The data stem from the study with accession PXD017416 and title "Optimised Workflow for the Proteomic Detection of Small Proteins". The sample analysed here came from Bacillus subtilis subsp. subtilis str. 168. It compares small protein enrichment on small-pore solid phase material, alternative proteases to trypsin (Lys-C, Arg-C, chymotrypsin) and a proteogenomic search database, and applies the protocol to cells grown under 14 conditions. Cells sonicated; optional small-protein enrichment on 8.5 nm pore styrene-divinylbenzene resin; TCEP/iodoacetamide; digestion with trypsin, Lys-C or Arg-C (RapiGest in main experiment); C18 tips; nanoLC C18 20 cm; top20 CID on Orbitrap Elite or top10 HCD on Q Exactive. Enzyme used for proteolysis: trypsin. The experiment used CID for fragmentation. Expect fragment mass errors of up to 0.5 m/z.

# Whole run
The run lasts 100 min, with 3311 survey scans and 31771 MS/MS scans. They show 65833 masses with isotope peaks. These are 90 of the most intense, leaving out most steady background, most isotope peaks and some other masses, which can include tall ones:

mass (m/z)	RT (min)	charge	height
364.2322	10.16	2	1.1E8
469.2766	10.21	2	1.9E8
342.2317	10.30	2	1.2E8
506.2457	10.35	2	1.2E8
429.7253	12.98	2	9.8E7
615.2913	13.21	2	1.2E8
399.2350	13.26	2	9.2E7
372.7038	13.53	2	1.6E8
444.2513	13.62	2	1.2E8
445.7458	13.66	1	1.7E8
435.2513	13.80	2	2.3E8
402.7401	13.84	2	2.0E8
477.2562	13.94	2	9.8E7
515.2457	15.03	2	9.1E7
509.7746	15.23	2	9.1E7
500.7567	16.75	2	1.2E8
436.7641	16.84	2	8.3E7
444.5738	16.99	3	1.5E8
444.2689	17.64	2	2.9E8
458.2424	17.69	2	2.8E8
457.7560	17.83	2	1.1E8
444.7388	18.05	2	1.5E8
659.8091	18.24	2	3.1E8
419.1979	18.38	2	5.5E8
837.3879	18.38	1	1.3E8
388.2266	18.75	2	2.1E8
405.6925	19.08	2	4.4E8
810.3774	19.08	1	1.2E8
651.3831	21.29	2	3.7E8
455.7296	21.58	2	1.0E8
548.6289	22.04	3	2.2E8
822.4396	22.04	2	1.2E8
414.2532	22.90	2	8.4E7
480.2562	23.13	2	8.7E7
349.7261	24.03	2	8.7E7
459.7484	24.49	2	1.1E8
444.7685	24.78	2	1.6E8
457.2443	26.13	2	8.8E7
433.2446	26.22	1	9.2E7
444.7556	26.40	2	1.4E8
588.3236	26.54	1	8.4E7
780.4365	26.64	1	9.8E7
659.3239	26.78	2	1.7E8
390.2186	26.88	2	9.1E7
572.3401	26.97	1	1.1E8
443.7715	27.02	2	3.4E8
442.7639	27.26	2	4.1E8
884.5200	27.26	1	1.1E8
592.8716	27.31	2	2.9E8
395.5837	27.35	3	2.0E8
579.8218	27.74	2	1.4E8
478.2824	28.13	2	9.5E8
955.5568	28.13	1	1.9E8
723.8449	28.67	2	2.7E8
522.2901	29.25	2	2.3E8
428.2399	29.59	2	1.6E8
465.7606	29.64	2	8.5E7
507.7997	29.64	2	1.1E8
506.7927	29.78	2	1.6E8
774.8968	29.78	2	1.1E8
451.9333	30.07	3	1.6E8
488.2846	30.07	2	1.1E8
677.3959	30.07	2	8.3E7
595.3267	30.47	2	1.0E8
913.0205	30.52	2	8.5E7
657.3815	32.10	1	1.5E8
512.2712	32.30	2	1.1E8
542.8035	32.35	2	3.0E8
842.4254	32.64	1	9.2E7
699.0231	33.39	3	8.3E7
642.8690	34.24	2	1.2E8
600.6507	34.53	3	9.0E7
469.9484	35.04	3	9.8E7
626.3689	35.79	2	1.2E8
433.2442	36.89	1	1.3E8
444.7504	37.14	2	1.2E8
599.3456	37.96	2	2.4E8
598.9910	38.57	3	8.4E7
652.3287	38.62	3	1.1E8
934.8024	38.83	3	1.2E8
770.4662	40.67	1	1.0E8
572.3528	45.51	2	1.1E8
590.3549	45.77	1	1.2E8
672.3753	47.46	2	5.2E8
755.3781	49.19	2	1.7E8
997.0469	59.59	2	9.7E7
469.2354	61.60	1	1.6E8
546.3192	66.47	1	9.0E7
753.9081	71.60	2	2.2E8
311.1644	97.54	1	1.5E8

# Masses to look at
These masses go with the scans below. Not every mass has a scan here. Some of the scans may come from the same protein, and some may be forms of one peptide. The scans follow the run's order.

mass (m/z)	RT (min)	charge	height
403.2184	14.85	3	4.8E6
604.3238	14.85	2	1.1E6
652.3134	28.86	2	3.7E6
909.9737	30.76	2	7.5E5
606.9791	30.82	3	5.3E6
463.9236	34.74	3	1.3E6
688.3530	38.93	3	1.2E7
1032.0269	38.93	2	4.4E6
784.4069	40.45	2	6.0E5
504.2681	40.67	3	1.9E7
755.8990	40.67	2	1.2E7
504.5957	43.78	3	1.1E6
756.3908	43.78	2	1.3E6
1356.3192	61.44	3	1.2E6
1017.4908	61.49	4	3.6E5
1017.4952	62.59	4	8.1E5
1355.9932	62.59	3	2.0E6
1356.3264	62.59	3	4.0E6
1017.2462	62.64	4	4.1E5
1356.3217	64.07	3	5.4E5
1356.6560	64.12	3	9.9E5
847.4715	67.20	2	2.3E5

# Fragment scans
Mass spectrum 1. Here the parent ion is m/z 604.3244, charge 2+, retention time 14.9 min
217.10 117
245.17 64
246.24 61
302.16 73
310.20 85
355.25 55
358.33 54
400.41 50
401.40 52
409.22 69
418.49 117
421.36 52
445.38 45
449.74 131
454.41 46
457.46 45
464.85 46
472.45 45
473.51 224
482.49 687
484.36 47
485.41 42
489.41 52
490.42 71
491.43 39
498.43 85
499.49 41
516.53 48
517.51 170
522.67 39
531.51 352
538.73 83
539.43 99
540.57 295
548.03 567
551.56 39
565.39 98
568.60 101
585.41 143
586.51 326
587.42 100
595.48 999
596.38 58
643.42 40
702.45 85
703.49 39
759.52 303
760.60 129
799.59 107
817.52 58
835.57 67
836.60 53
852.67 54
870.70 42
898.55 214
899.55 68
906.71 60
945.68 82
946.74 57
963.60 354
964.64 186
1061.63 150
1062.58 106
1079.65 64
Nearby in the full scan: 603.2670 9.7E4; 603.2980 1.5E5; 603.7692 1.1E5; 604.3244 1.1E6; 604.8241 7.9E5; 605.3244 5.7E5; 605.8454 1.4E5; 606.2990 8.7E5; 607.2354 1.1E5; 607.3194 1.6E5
Ion assignments: 310.20 (y2 +YK), 409.22 (y3 +V), 565.39 (y4 +R), 702.45 (y5 +H), 759.52 (y6 +G), 906.71 (y7 +F), 963.60 (y8 +G), 482.49 (y8²⁺), 548.03 (y9²⁺ +M), 245.17 (b2 +IM), 302.16 (b3 +G), 643.42 (b6 +FGH), 799.59 (b7 +R), 898.55 (b8 +V), 1061.63 (b9 +Y), 531.51 (b9²⁺), 217.10 (a2), 421.36 (a4), 595.48 (precursor-H2O²⁺), 703.49 (y5 iso1), 760.60 (y6 iso1), 899.55 (b8 iso1), 964.64 (y8 iso1), 1062.58 (b9 iso1)
Peptide call: IMGFGHRVYK (confident)

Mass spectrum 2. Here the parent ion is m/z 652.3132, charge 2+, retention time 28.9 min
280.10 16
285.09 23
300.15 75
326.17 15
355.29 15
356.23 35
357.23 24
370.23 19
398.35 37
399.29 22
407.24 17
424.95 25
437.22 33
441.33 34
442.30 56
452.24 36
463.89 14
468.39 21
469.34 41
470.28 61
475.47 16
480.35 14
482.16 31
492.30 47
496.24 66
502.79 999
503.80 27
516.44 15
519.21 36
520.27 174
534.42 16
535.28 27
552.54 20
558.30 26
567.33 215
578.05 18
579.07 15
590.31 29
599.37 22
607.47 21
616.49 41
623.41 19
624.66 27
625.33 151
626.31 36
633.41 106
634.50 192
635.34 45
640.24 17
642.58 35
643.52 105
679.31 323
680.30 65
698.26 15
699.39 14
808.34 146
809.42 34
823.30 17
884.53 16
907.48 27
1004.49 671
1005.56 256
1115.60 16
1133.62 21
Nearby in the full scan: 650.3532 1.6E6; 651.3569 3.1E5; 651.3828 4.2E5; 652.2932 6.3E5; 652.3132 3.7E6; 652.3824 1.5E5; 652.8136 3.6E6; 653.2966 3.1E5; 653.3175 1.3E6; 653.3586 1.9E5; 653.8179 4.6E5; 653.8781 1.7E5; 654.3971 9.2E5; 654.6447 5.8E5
Ion assignments: 679.31 (y5), 808.34 (y6 +E), 907.48 (y7 +V), 1004.49 (y8 +P), 502.79 (y8²⁺), 1133.62 (y9 +E), 567.33 (y9²⁺), 300.15 (b3 +GLE), 496.24 (b5 +PV), 625.33 (b6 +E), 643.52 (precursor-H2O²⁺), 626.31 (b6 iso1), 680.30 (y5 iso1), 809.42 (y6 iso1), 1005.56 (y8 iso1)
Peptide call: GLEPVEPREDY (confident)

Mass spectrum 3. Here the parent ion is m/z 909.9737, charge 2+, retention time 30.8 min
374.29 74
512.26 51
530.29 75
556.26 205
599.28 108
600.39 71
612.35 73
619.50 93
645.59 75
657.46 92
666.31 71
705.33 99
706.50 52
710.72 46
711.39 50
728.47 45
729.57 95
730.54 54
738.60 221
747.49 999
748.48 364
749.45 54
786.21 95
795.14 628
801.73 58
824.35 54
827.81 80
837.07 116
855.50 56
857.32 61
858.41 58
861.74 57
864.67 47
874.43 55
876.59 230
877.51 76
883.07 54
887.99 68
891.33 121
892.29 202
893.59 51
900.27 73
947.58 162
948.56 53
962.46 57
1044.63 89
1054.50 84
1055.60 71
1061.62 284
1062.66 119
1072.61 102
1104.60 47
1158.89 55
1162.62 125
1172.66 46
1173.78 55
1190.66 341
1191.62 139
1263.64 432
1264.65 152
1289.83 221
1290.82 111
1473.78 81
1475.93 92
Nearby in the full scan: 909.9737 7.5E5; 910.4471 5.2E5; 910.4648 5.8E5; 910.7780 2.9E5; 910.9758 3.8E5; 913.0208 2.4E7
Ion assignments: 374.29 (y3 +RAK), 747.49 (y6 +PYI), 876.59 (y7 +E), 947.58 (y8 +A), 1061.62 (y9 +N), 1190.66 (y10 +E), 1289.83 (y11 +V), 645.59 (y11²⁺), 1475.93 (y13 +GE), 738.60 (y13²⁺), 795.14 (y14²⁺ +I), 530.29 (b5), 1072.61 (b10), 837.07 (b15²⁺), 1044.63 (y9-NH3), 1172.66 (y10-H2O), 512.26 (b5-H2O), 612.35 (b6-NH3), 855.50 (b8-NH3), 1054.50 (b10-H2O), 729.57 (y6-H2O or y13-H2O²⁺), 748.48 (y6 iso1), 877.51 (y7 iso1), 948.56 (y8 iso1), 1062.66 (y9 iso1), 1191.62 (y10 iso1), 1290.82 (y11 iso1)
Peptide call: TEIGEVENAEPYIRAK (probable)

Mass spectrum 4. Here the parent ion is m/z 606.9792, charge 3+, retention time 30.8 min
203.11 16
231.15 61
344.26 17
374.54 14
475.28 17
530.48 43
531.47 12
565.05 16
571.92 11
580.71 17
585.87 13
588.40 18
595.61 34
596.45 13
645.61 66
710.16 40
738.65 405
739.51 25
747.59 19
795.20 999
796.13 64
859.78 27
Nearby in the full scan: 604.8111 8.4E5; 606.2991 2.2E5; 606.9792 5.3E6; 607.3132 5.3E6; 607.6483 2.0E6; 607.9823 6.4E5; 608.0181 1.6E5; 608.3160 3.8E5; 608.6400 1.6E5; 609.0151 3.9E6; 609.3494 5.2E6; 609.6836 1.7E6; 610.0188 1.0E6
Same neutral mass as scan 3, in a different charge state and at about the same time. Recurring here: scan 3's y11²⁺, y13²⁺ and y14²⁺.
Ion assignments: 645.61 (y11²⁺), 710.16 (y12²⁺ +E), 738.65 (y13²⁺ +G), 795.20 (y14²⁺ +I), 231.15 (b2 +TE)
Peptide call: TEIGEVENAEPYIRAK (confident)

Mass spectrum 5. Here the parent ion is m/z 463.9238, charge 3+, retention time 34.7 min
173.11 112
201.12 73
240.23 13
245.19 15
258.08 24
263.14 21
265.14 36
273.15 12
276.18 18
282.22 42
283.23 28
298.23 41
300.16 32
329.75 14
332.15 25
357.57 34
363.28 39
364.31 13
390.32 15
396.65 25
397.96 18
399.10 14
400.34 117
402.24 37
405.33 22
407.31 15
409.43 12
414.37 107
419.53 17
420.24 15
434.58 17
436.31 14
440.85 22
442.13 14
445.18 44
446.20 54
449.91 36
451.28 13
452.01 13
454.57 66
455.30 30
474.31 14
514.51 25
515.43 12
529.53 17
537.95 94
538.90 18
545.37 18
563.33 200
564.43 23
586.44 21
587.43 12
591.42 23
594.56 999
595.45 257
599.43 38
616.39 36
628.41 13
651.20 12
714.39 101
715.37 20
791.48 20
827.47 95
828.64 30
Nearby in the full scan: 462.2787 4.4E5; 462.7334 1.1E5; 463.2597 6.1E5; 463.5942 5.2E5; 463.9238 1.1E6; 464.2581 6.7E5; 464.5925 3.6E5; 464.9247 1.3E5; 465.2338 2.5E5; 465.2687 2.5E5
Ion assignments: 363.28 (y3 +SEK), 563.33 (y5 +VT), 282.22 (y5²⁺), 201.12 (b2 +SI), 599.43 (b5 +RIE), 300.16 (b5²⁺), 714.39 (b6 +D), 827.47 (b7 +I), 414.37 (b7²⁺), 514.51 (b9²⁺ +VT), 258.08 (y2-H2O), 446.20 (y4-H2O), 173.11 (a2), 364.31 (y3 iso1), 564.43 (y5 iso1), 715.37 (b6 iso1), 828.64 (b7 iso1)
Peptide call: SIRIEDIVTSEK (confident)

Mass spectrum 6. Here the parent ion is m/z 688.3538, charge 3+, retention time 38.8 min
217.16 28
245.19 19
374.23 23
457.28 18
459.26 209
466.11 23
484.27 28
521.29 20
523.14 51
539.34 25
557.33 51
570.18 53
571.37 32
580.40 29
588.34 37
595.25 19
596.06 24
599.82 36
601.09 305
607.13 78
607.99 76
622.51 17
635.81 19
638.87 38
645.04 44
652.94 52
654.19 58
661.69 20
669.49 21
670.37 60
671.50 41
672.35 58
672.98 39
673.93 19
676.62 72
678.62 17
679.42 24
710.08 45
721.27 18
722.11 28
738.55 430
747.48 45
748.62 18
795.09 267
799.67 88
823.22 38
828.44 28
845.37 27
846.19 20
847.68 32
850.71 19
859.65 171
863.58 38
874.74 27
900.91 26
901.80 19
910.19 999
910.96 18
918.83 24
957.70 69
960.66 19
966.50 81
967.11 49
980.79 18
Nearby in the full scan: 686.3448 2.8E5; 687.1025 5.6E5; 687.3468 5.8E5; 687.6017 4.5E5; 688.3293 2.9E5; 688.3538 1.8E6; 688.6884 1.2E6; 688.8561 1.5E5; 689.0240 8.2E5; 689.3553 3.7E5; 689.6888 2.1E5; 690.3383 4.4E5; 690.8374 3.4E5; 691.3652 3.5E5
Relative to scan 3, the neutral mass is about 244.11 Da heavier. Recurring here: that scan's y6, y13²⁺ and y14²⁺.
Ion assignments: 747.48 (y6), 710.08 (y12²⁺), 738.55 (y13²⁺ +G), 795.09 (y14²⁺ +I), 859.65 (y15²⁺ +E), 910.19 (y16²⁺ +T), 966.50 (y17²⁺ +L), 588.34 (b5), 601.09 (y16-H2O³⁺), 217.16 (a2), 748.62 (y6 iso1)
Peptide call: MLTEIGEVENAEPYIRAK (confident)

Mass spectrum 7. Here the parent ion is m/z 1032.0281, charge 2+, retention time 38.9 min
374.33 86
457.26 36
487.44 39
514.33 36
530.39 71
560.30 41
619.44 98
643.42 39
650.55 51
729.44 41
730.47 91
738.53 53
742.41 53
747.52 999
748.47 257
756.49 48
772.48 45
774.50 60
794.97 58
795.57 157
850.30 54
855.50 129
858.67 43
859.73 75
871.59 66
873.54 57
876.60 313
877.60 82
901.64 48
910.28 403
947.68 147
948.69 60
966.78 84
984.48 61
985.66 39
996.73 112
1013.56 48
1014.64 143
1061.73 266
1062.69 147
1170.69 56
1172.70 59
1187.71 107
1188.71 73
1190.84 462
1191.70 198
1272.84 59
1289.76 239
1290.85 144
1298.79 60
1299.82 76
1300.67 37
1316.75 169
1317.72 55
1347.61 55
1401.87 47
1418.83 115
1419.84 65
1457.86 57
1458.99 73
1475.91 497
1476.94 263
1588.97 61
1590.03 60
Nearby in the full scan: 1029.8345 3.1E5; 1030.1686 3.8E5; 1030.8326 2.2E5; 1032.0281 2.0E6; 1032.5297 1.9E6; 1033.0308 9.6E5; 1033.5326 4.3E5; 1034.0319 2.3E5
Same neutral mass as scan 6, in a different charge state and at about the same time. Recurring here: scan 6's y6, y13²⁺, y14²⁺, y16²⁺ and y17²⁺.
Ion assignments: 374.33 (y3 +RAK), 487.44 (y4 +I), 650.55 (y5 +Y), 747.52 (y6 +P), 876.60 (y7 +E), 947.68 (y8 +A), 1061.73 (y9 +N), 1190.84 (y10 +E), 1289.76 (y11 +V), 1418.83 (y12 +E), 1475.91 (y13 +G), 738.53 (y13²⁺), 1588.97 (y14 +I), 794.97 (y14²⁺), 910.28 (y16²⁺ +TE), 966.78 (y17²⁺ +L), 774.50 (b7), 873.54 (b8 +V), 1187.71 (b11 +ENA), 1316.75 (b12 +E), 730.47 (y6-NH3), 858.67 (y7-H2O), 1172.70 (y10-H2O), 1272.84 (y11-NH3), 1401.87 (y12-NH3), 1457.86 (y13-H2O), 457.26 (b4-H2O), 756.49 (b7-H2O), 855.50 (b8-H2O), 1170.69 (b11-NH3), 1298.79 (b12-H2O), 1299.82 (b12-NH3), 748.47 (y6 iso1), 877.60 (y7 iso1), 948.69 (y8 iso1), 1062.69 (y9 iso1), 1188.71 (b11 iso1), 1191.70 (y10 iso1), 1290.85 (y11 iso1), 1300.67 (b12-NH3 iso1), 1317.72 (b12 iso1), 1419.84 (y12 iso1), 1476.94 (y13 iso1), 1590.03 (y14 iso1)
Peptide call: MLTEIGEVENAEPYIRAK (confident)

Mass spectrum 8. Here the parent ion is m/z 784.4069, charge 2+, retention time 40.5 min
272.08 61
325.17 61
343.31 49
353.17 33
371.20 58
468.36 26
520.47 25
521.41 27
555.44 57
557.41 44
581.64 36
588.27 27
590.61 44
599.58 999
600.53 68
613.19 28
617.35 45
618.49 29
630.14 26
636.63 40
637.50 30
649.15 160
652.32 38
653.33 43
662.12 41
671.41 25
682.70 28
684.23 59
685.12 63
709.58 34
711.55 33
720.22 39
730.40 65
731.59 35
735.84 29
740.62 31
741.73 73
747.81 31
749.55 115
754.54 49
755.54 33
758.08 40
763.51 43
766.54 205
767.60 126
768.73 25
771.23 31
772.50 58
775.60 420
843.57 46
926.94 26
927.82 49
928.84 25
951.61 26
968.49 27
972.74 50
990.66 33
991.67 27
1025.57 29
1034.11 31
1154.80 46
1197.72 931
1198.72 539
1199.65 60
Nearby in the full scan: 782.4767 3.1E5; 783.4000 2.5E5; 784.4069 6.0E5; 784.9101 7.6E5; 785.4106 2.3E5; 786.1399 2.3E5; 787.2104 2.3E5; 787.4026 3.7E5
Ion assignments: 617.35 (y4), 730.40 (y5 +I), 843.57 (y6 +I), 1197.72 (y9 +PQE), 599.58 (y9²⁺), 649.15 (y10²⁺ +V), 272.08 (b3 +EAA), 371.20 (b4 +V), 468.36 (b5 +P), 951.61 (b9), 353.17 (b4-H2O), 343.31 (a4), 775.60 (precursor-H2O²⁺), 731.59 (y5 iso1), 1198.72 (y9 iso1)
Peptide call: EAAVPQEIIE(cam)HFK (possible); else EAAVPQEIIEH(cam)FK (unlikely)

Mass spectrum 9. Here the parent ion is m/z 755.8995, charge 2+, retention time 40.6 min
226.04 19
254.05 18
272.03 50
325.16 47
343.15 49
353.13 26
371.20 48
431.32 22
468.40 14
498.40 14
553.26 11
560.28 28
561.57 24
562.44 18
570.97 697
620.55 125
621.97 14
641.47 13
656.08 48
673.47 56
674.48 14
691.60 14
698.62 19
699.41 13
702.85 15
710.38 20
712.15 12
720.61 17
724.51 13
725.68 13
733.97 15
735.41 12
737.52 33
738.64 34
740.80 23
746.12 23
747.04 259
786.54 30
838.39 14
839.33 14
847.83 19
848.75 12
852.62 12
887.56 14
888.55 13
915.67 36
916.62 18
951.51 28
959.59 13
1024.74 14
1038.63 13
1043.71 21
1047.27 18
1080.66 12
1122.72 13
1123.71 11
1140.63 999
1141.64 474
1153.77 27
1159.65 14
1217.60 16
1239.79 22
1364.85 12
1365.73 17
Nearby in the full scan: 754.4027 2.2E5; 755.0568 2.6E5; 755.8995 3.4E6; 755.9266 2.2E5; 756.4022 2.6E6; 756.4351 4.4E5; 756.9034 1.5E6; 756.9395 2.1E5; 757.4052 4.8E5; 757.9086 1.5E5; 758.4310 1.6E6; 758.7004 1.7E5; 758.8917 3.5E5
Ion assignments: 431.32 (y3 +HFK), 560.28 (y4 +E), 673.47 (y5 +I), 786.54 (y6 +I), 915.67 (y7 +E), 1043.71 (y8 +Q), 1140.63 (y9 +P), 570.97 (y9²⁺), 1239.79 (y10 +V), 620.55 (y10²⁺), 656.08 (y11²⁺ +A), 272.03 (b3 +EAA), 371.20 (b4 +V), 951.51 (b9), 353.13 (b4-H2O), 343.15 (a4), 747.04 (precursor-H2O²⁺), 674.48 (y5 iso1), 916.62 (y7 iso1), 1141.64 (y9 iso1)
Peptide call: EAAVPQEIIEHFK (confident)

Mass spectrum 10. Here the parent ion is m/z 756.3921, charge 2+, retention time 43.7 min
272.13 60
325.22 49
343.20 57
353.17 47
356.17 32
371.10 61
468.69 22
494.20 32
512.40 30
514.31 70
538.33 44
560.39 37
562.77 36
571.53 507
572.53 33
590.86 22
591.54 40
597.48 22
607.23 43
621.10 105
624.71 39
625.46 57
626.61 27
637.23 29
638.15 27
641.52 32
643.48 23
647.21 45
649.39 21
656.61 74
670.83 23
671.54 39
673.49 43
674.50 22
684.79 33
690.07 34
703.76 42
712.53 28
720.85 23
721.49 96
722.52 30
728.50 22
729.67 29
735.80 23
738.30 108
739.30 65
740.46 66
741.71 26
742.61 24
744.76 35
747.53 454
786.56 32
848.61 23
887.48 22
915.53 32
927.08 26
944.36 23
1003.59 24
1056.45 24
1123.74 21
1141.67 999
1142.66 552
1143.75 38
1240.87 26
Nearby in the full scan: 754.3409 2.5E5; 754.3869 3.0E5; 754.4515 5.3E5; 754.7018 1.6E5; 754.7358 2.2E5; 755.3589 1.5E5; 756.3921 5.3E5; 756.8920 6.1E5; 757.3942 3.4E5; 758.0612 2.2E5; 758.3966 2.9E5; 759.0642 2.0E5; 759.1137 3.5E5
Against scan 9, the neutral mass is about 0.99 Da heavier. The peaks in common include that scan's b3, b4, y4, y5, y6 and y7.
Ion assignments: 560.39 (y4), 673.49 (y5 +I), 786.56 (y6 +I), 915.53 (y7 +E), 1141.67 (y9 +PQ(deam)), 571.53 (y9²⁺), 621.10 (y10²⁺ +V), 272.13 (b3 +EAA), 371.10 (b4 +V), 597.48 (b6 +PQ(deam)), 353.17 (b4-H2O), 343.20 (a4), 747.53 (precursor-H2O²⁺), 674.50 (y5 iso1), 1142.66 (y9 iso1)
Peptide call: EAAVPQ(deam)EIIEHFK (confident)

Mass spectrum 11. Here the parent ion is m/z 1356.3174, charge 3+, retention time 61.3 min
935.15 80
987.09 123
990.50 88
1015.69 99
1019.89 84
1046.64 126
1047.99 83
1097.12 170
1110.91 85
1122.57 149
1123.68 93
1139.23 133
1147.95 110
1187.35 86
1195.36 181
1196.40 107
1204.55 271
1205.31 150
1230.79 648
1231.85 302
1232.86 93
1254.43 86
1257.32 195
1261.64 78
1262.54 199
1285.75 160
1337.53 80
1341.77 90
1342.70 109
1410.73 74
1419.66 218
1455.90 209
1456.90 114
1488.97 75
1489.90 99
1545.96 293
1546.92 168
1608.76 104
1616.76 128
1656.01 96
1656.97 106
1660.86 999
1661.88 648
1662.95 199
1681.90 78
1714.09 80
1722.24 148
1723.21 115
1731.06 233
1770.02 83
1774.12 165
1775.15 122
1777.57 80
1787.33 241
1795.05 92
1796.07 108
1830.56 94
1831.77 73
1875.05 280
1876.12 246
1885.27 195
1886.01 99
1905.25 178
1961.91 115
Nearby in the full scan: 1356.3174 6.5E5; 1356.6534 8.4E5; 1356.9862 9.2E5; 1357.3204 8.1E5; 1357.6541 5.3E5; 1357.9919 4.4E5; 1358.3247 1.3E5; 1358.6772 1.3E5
Ion assignments: 1046.64 (y9), 1230.79 (y11 +PS), 1488.97 (y13 +EE), 1545.96 (y14 +G), 1660.86 (y15 +N(deam)), 1774.12 (y16 +L), 1875.05 (y17 +T), 1019.89 (y18²⁺ +Y), 1337.53 (y35³⁺), 1285.75 (b11), 1342.70 (b12 +G), 1455.90 (b13 +I), 1656.01 (b15 +AE), 1770.02 (b16 +N), 1015.69 (b18²⁺ +FL), 1097.12 (b19²⁺ +Y), 1147.95 (b20²⁺ +T), 1204.55 (b21²⁺ +L), 1261.64 (b22²⁺ +N(deam)), 1795.05 (b32²⁺), 1830.56 (b33²⁺ +A), 1341.77 (y12-H2O), 1777.57 (y31-H2O²⁺), 1195.36 (b21-H2O²⁺), 1231.85 (y11 iso1), 1456.90 (b13 iso1), 1546.92 (y14 iso1), 1656.97 (b15 iso1), 1661.88 (y15 iso1), 1775.15 (y16 iso1), 1876.12 (y17 iso1)
Peptide call: GLEPVEPREDYGIAENFLYTLN(deam)GEEPSPIEVEAFNK (probable)

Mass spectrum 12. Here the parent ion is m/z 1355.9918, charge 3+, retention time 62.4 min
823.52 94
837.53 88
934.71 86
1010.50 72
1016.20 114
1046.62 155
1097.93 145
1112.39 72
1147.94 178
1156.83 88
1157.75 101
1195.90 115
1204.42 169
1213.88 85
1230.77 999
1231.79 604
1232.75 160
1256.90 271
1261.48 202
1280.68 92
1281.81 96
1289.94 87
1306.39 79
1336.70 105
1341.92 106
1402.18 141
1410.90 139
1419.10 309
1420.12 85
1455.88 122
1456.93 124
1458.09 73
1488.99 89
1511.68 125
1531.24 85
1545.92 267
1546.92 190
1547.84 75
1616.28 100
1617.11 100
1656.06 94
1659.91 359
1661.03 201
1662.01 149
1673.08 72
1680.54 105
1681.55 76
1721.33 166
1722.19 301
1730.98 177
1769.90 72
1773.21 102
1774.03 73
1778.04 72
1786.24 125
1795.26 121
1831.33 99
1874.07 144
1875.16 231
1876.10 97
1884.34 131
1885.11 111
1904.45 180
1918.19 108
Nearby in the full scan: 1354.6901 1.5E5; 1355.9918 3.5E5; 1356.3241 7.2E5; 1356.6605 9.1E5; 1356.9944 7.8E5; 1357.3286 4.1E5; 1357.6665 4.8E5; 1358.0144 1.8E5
Against scan 11, the neutral mass is about 0.98 Da lighter. Recurring here: scan 11's b13, b16, b20²⁺, b21²⁺, b22²⁺, y9, y11 and y14.
Ion assignments: 1046.62 (y9), 1230.77 (y11 +PS), 1545.92 (y14 +GEE), 1659.91 (y15 +N), 1874.07 (y17 +TL), 1306.39 (y23²⁺), 1673.08 (y29²⁺), 1884.34 (y33²⁺), 1455.88 (b13), 1769.90 (b16 +AEN), 1147.94 (b20²⁺), 1204.42 (b21²⁺ +L), 1261.48 (b22²⁺ +N), 1289.94 (b23²⁺ +G), 1419.10 (b25²⁺ +EE), 1680.54 (b30²⁺), 1875.16 (y33-H2O²⁺), 1280.68 (b23-H2O²⁺), 1231.79 (y11 iso1), 1456.93 (b13 iso1), 1546.92 (y14 iso1), 1661.03 (y15 iso1)
Peptide call: GLEPVEPREDYGIAENFLYTLNGEEPSPIEVEAFNK (probable)

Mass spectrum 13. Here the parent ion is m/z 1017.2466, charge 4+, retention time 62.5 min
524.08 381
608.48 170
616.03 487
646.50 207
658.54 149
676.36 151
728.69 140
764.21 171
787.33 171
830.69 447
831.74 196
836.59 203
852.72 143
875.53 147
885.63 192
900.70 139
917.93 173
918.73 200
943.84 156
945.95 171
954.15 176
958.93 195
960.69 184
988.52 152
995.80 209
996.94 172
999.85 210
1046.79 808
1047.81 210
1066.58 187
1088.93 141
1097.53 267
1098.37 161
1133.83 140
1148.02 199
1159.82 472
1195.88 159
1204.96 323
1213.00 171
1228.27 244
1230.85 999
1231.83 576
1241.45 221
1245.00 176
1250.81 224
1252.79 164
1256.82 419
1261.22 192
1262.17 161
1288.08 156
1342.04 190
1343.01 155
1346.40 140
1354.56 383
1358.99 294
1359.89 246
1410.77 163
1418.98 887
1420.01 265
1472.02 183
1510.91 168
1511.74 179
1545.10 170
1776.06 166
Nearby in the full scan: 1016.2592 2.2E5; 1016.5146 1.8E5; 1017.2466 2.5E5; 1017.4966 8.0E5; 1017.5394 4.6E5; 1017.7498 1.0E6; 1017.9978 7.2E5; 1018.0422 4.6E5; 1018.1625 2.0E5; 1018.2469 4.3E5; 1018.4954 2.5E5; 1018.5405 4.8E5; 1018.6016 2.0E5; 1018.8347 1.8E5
Same neutral mass as scan 12, at another charge and at about the same time. The peaks in common include scan 12's b20²⁺, b22²⁺, b25²⁺, y9 and y11.
Ion assignments: 608.48 (y5), 836.59 (y7 +EV), 1046.79 (y9 +PI), 524.08 (y9²⁺), 1133.83 (y10 +S), 1230.85 (y11 +P), 616.03 (y11²⁺), 830.69 (y15²⁺), 728.69 (b13²⁺), 764.21 (b14²⁺ +A), 885.63 (b16²⁺ +EN), 1148.02 (b20²⁺), 1261.22 (b22²⁺ +LN), 1354.56 (b24²⁺ +GE), 1418.98 (b25²⁺ +E), 1510.91 (b27²⁺ +PS), 1047.81 (y9 iso1), 1231.83 (y11 iso1)
Peptide call: GLEPVEPREDYGIAENFLYTLNGEEPSPIEVEAFNK (probable)

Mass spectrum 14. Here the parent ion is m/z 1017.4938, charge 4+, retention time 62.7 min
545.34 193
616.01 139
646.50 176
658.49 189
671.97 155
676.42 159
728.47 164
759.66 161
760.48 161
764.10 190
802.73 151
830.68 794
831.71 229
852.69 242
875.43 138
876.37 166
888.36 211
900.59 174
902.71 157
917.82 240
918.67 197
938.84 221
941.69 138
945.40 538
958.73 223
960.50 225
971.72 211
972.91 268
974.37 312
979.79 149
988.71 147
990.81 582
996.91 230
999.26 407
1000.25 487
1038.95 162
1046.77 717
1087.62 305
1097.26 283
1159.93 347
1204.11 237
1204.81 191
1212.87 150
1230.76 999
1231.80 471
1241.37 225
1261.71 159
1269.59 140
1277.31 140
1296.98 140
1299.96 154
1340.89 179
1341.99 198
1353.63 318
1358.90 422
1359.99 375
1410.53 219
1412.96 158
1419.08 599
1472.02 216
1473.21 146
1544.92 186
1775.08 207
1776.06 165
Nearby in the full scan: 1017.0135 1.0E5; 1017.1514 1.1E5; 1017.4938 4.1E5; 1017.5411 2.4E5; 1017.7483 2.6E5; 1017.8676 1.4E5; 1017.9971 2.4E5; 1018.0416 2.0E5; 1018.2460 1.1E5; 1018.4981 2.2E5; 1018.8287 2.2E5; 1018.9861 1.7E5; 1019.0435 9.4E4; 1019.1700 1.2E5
Ion assignments: 1046.77 (y9), 1230.76 (y11 +PS), 616.01 (y11²⁺), 1299.96 (y34³⁺), 671.97 (b12²⁺), 728.47 (b13²⁺ +I), 764.10 (b14²⁺ +A), 1097.26 (b19²⁺), 1204.11 (b21²⁺ +TL), 1261.71 (b22²⁺ +N(deam)), 1419.08 (b25²⁺ +GEE), 1212.87 (y11-H2O), 1410.53 (b25-H2O²⁺), 1231.80 (y11 iso1)
Peptide call: GLEPVEPREDYGIAENFLYTLN(deam)GEEPSPIEVEAFNK (unlikely)

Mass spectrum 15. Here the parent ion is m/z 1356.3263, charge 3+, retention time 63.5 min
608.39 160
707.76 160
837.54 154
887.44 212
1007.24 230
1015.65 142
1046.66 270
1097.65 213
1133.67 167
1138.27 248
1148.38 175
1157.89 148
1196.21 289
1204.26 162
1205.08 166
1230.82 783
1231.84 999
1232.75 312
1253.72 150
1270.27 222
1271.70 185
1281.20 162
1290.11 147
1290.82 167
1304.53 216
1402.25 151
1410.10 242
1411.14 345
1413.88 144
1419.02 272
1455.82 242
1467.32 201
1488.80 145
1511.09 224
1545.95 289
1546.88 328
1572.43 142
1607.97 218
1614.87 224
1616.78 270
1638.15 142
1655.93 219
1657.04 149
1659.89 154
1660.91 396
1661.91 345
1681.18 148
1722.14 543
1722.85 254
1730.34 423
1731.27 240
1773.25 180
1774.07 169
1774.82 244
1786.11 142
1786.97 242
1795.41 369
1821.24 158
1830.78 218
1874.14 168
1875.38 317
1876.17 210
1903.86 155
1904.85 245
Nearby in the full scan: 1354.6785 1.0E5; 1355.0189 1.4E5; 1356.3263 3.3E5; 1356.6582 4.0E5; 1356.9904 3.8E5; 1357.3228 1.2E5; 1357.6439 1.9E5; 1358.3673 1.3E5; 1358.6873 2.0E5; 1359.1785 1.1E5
The same precursor as scan 11, but 2 min later. The peaks in common include that scan's b18²⁺, b21²⁺, b33²⁺, y9, y11, y13, y14 and y15.
Ion assignments: 608.39 (y5), 1046.66 (y9), 1133.67 (y10 +S), 1230.82 (y11 +P), 1488.80 (y13 +EE), 1545.95 (y14 +G), 1660.91 (y15 +N(deam)), 1722.14 (y30²⁺), 1455.82 (b13), 1655.93 (b15 +AE), 1015.65 (b18²⁺ +NFL), 1204.26 (b21²⁺ +YTL), 1290.11 (b23²⁺ +N(deam)G), 1681.18 (b30²⁺), 1730.34 (b31²⁺ +V), 1830.78 (b33²⁺ +EA), 1281.20 (b23-H2O²⁺), 1875.38 (y17 or y33-H2O²⁺), 1546.88 (y14 iso1), 1657.04 (b15 iso1), 1661.91 (y15 iso1)
Peptide call: GLEPVEPREDYGIAENFLYTLN(deam)GEEPSPIEVEAFNK (likely); else GLEPVEPREDYGIAEN(deam)FLYTLNGEEPSPIEVEAFNK (unlikely)

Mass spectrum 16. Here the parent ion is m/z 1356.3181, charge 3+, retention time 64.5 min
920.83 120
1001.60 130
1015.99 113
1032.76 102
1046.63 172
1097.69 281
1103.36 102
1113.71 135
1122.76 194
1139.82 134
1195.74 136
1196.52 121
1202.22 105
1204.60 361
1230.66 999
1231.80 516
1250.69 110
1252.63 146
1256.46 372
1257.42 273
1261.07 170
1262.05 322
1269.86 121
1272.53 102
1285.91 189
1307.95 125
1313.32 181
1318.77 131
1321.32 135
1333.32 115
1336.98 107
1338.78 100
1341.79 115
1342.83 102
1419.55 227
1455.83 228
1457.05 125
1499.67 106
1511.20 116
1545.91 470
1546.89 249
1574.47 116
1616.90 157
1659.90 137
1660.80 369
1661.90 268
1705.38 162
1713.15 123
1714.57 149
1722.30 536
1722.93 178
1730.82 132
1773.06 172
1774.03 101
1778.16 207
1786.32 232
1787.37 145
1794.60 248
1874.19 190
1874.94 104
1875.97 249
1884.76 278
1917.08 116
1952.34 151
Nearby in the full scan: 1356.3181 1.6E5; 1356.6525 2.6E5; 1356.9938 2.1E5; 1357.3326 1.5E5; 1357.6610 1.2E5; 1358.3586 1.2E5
Same precursor as scan 11, but 3 min later. Shared peaks include scan 11's b13, b18²⁺, b22²⁺, y9, y11, y14 and y15.
Ion assignments: 1046.63 (y9), 1230.66 (y11 +PS), 1545.91 (y14 +GEE), 1660.80 (y15 +N(deam)), 1722.30 (y30²⁺), 1884.76 (y33²⁺ +PVE), 1122.76 (b10), 1455.83 (b13 +YGI), 1917.08 (b17), 1015.99 (b18²⁺ +L), 1262.05 (b22²⁺), 1419.55 (b25²⁺ +GEE), 1511.20 (b27²⁺ +PS), 1730.82 (b31²⁺), 1341.79 (y12-H2O), 1231.80 (y11 iso1), 1546.89 (y14 iso1), 1661.90 (y15 iso1)
Peptide call: GLEPVEPREDYGIAENFLYTLN(deam)GEEPSPIEVEAFNK (possible); else GLEPVEPREDYGIAEN(deam)FLYTLNGEEPSPIEVEAFNK (unlikely)

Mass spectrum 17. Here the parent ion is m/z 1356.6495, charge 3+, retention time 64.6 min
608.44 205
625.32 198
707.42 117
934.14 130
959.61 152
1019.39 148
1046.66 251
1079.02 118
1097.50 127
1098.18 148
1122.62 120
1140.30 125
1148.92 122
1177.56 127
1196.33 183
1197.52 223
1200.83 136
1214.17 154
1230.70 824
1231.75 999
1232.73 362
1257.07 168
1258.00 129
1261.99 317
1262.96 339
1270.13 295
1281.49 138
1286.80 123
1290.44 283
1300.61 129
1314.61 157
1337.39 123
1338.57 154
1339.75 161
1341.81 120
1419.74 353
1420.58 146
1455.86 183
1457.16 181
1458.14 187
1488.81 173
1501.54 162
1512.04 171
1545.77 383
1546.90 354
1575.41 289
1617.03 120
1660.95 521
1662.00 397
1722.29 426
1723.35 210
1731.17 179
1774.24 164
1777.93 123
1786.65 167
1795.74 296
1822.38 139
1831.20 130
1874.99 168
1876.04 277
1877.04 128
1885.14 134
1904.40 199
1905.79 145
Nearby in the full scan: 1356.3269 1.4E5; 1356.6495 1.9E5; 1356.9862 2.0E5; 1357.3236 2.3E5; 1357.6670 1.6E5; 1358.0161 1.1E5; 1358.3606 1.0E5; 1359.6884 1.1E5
Against scan 11, the neutral mass is about 1.00 Da heavier. The peaks in common include that scan's b19²⁺, b22²⁺, y9, y11, y13, y14, y15 and y17.
Ion assignments: 608.44 (y5), 707.42 (y6 +V), 1046.66 (y9 +PIE), 1230.70 (y11 +PS), 1488.81 (y13 +EE), 1545.77 (y14 +G), 1660.95 (y15 +N(deam)), 1874.99 (y17 +TL), 1722.29 (y30²⁺), 1885.14 (y33²⁺ +PVE), 1257.07 (y33³⁺), 625.32 (b6), 1122.62 (b10), 1455.86 (b13 +YGI), 959.61 (b17²⁺), 1097.50 (b19²⁺ +LY), 1261.99 (b22²⁺ +TLN(deam)), 1419.74 (b25²⁺ +GEE), 1512.04 (b27²⁺ +PS), 1617.03 (b29²⁺ +PI), 1731.17 (b31²⁺ +EV), 1795.74 (b32²⁺ +E), 1831.20 (b33²⁺ +A), 1904.40 (b34²⁺ +F), 1341.81 (y12-H2O), 1777.93 (y31-H2O²⁺), 1876.04 (y33-H2O²⁺), 1786.65 (b32-H2O²⁺ or y31²⁺), 1546.90 (y14 iso1), 1662.00 (y15 iso1)
Peptide call: GLEPVEPREDYGIAEN(deam)FLYTLN(deam)GEEPSPIEVEAFNK (probable)

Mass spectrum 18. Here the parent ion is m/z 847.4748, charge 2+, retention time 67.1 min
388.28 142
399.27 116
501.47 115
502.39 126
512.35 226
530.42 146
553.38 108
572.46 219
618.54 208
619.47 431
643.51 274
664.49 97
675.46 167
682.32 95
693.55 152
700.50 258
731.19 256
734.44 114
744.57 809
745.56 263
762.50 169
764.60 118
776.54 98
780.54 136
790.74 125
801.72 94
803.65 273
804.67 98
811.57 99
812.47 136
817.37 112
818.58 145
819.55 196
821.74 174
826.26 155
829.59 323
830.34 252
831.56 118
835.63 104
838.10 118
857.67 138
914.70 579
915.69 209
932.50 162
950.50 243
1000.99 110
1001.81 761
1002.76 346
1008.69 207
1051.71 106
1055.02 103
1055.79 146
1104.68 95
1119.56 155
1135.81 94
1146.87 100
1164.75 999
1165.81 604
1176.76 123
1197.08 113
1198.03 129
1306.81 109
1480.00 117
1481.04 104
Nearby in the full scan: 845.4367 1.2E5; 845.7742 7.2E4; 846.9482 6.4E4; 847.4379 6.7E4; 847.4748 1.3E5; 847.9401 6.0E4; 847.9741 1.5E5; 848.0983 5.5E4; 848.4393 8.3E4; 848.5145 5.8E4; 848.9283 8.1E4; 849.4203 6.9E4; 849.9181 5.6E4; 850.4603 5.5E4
Ion assignments: 388.28 (y4), 501.47 (y5 +I), 572.46 (y6 +A), 643.51 (y7 +A), 744.57 (y8 +T), 857.67 (y9 +I), 914.70 (y10 +G), 1001.81 (y11 +S), 1164.75 (y12 +Y), 1480.00 (y15 +SDI), 530.42 (b5), 693.55 (b6 +Y), 780.54 (b7 +S), 950.50 (b9 +GI), 1051.71 (b10 +T), 1306.81 (b13 +AAI), 399.27 (b4-H2O), 512.35 (b5-H2O), 675.46 (b6-H2O), 762.50 (b7-H2O), 819.55 (b8-H2O), 932.50 (b9-H2O), 1104.68 (b11-H2O), 502.39 (a5), 745.56 (y8 iso1), 915.69 (y10 iso1), 1002.76 (y11 iso1), 1165.81 (y12 iso1), 1481.04 (y15 iso1)
Peptide call: TLSDIYSGITAAIGALK (confident)

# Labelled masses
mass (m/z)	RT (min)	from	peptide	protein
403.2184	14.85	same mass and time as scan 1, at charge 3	IMGFGHRVYK	citZ (or a close relative)
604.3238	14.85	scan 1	IMGFGHRVYK	citZ (or a close relative)
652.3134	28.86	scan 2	GLEPVEPREDY	citZ
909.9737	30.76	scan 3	TEIGEVENAEPYIRAK	citZ
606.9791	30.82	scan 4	TEIGEVENAEPYIRAK	citZ
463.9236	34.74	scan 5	SIRIEDIVTSEK	citZ
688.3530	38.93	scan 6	MLTEIGEVENAEPYIRAK	citZ
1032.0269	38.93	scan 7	MLTEIGEVENAEPYIRAK	citZ
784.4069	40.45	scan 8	EAAVPQEIIE(cam)HFK (only a guess)	citZ, if the peptide is right
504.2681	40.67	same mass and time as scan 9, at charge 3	EAAVPQEIIEHFK	citZ
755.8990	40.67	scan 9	EAAVPQEIIEHFK	citZ
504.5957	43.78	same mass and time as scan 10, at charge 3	EAAVPQ(deam)EIIEHFK	citZ
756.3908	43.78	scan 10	EAAVPQ(deam)EIIEHFK	citZ
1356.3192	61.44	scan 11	GLEPVEPREDYGIAENFLYTLN(deam)GEEPSPIEVEAFNK	citZ
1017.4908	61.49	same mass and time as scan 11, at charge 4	GLEPVEPREDYGIAENFLYTLN(deam)GEEPSPIEVEAFNK	citZ
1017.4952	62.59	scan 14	GLEPVEPREDYGIAENFLYTLN(deam)GEEPSPIEVEAFNK (only a guess)	citZ, if the peptide is right
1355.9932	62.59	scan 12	GLEPVEPREDYGIAENFLYTLNGEEPSPIEVEAFNK	citZ
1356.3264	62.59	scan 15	GLEPVEPREDYGIAENFLYTLN(deam)GEEPSPIEVEAFNK (site uncertain)	citZ
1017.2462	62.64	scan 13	GLEPVEPREDYGIAENFLYTLNGEEPSPIEVEAFNK	citZ
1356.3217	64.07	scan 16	GLEPVEPREDYGIAENFLYTLN(deam)GEEPSPIEVEAFNK (site uncertain)	citZ
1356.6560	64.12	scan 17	GLEPVEPREDYGIAEN(deam)FLYTLN(deam)GEEPSPIEVEAFNK	citZ
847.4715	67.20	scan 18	TLSDIYSGITAAIGALK	citZ

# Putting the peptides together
- Scans 1, 2, 3, 4, 5, 6, 7, 9, 10, 11, 12, 13, 15, 16, 17 and 18: 8 peptides of Citrate synthase 2 (citZ, P39120). These scans cover residues 69-81, 140-175, 198-214, 228-245, 252-261 and 290-301 of its 372 residues. 1 of the peptides could also come from a close relative. Scans 8 and 14 may belong here too.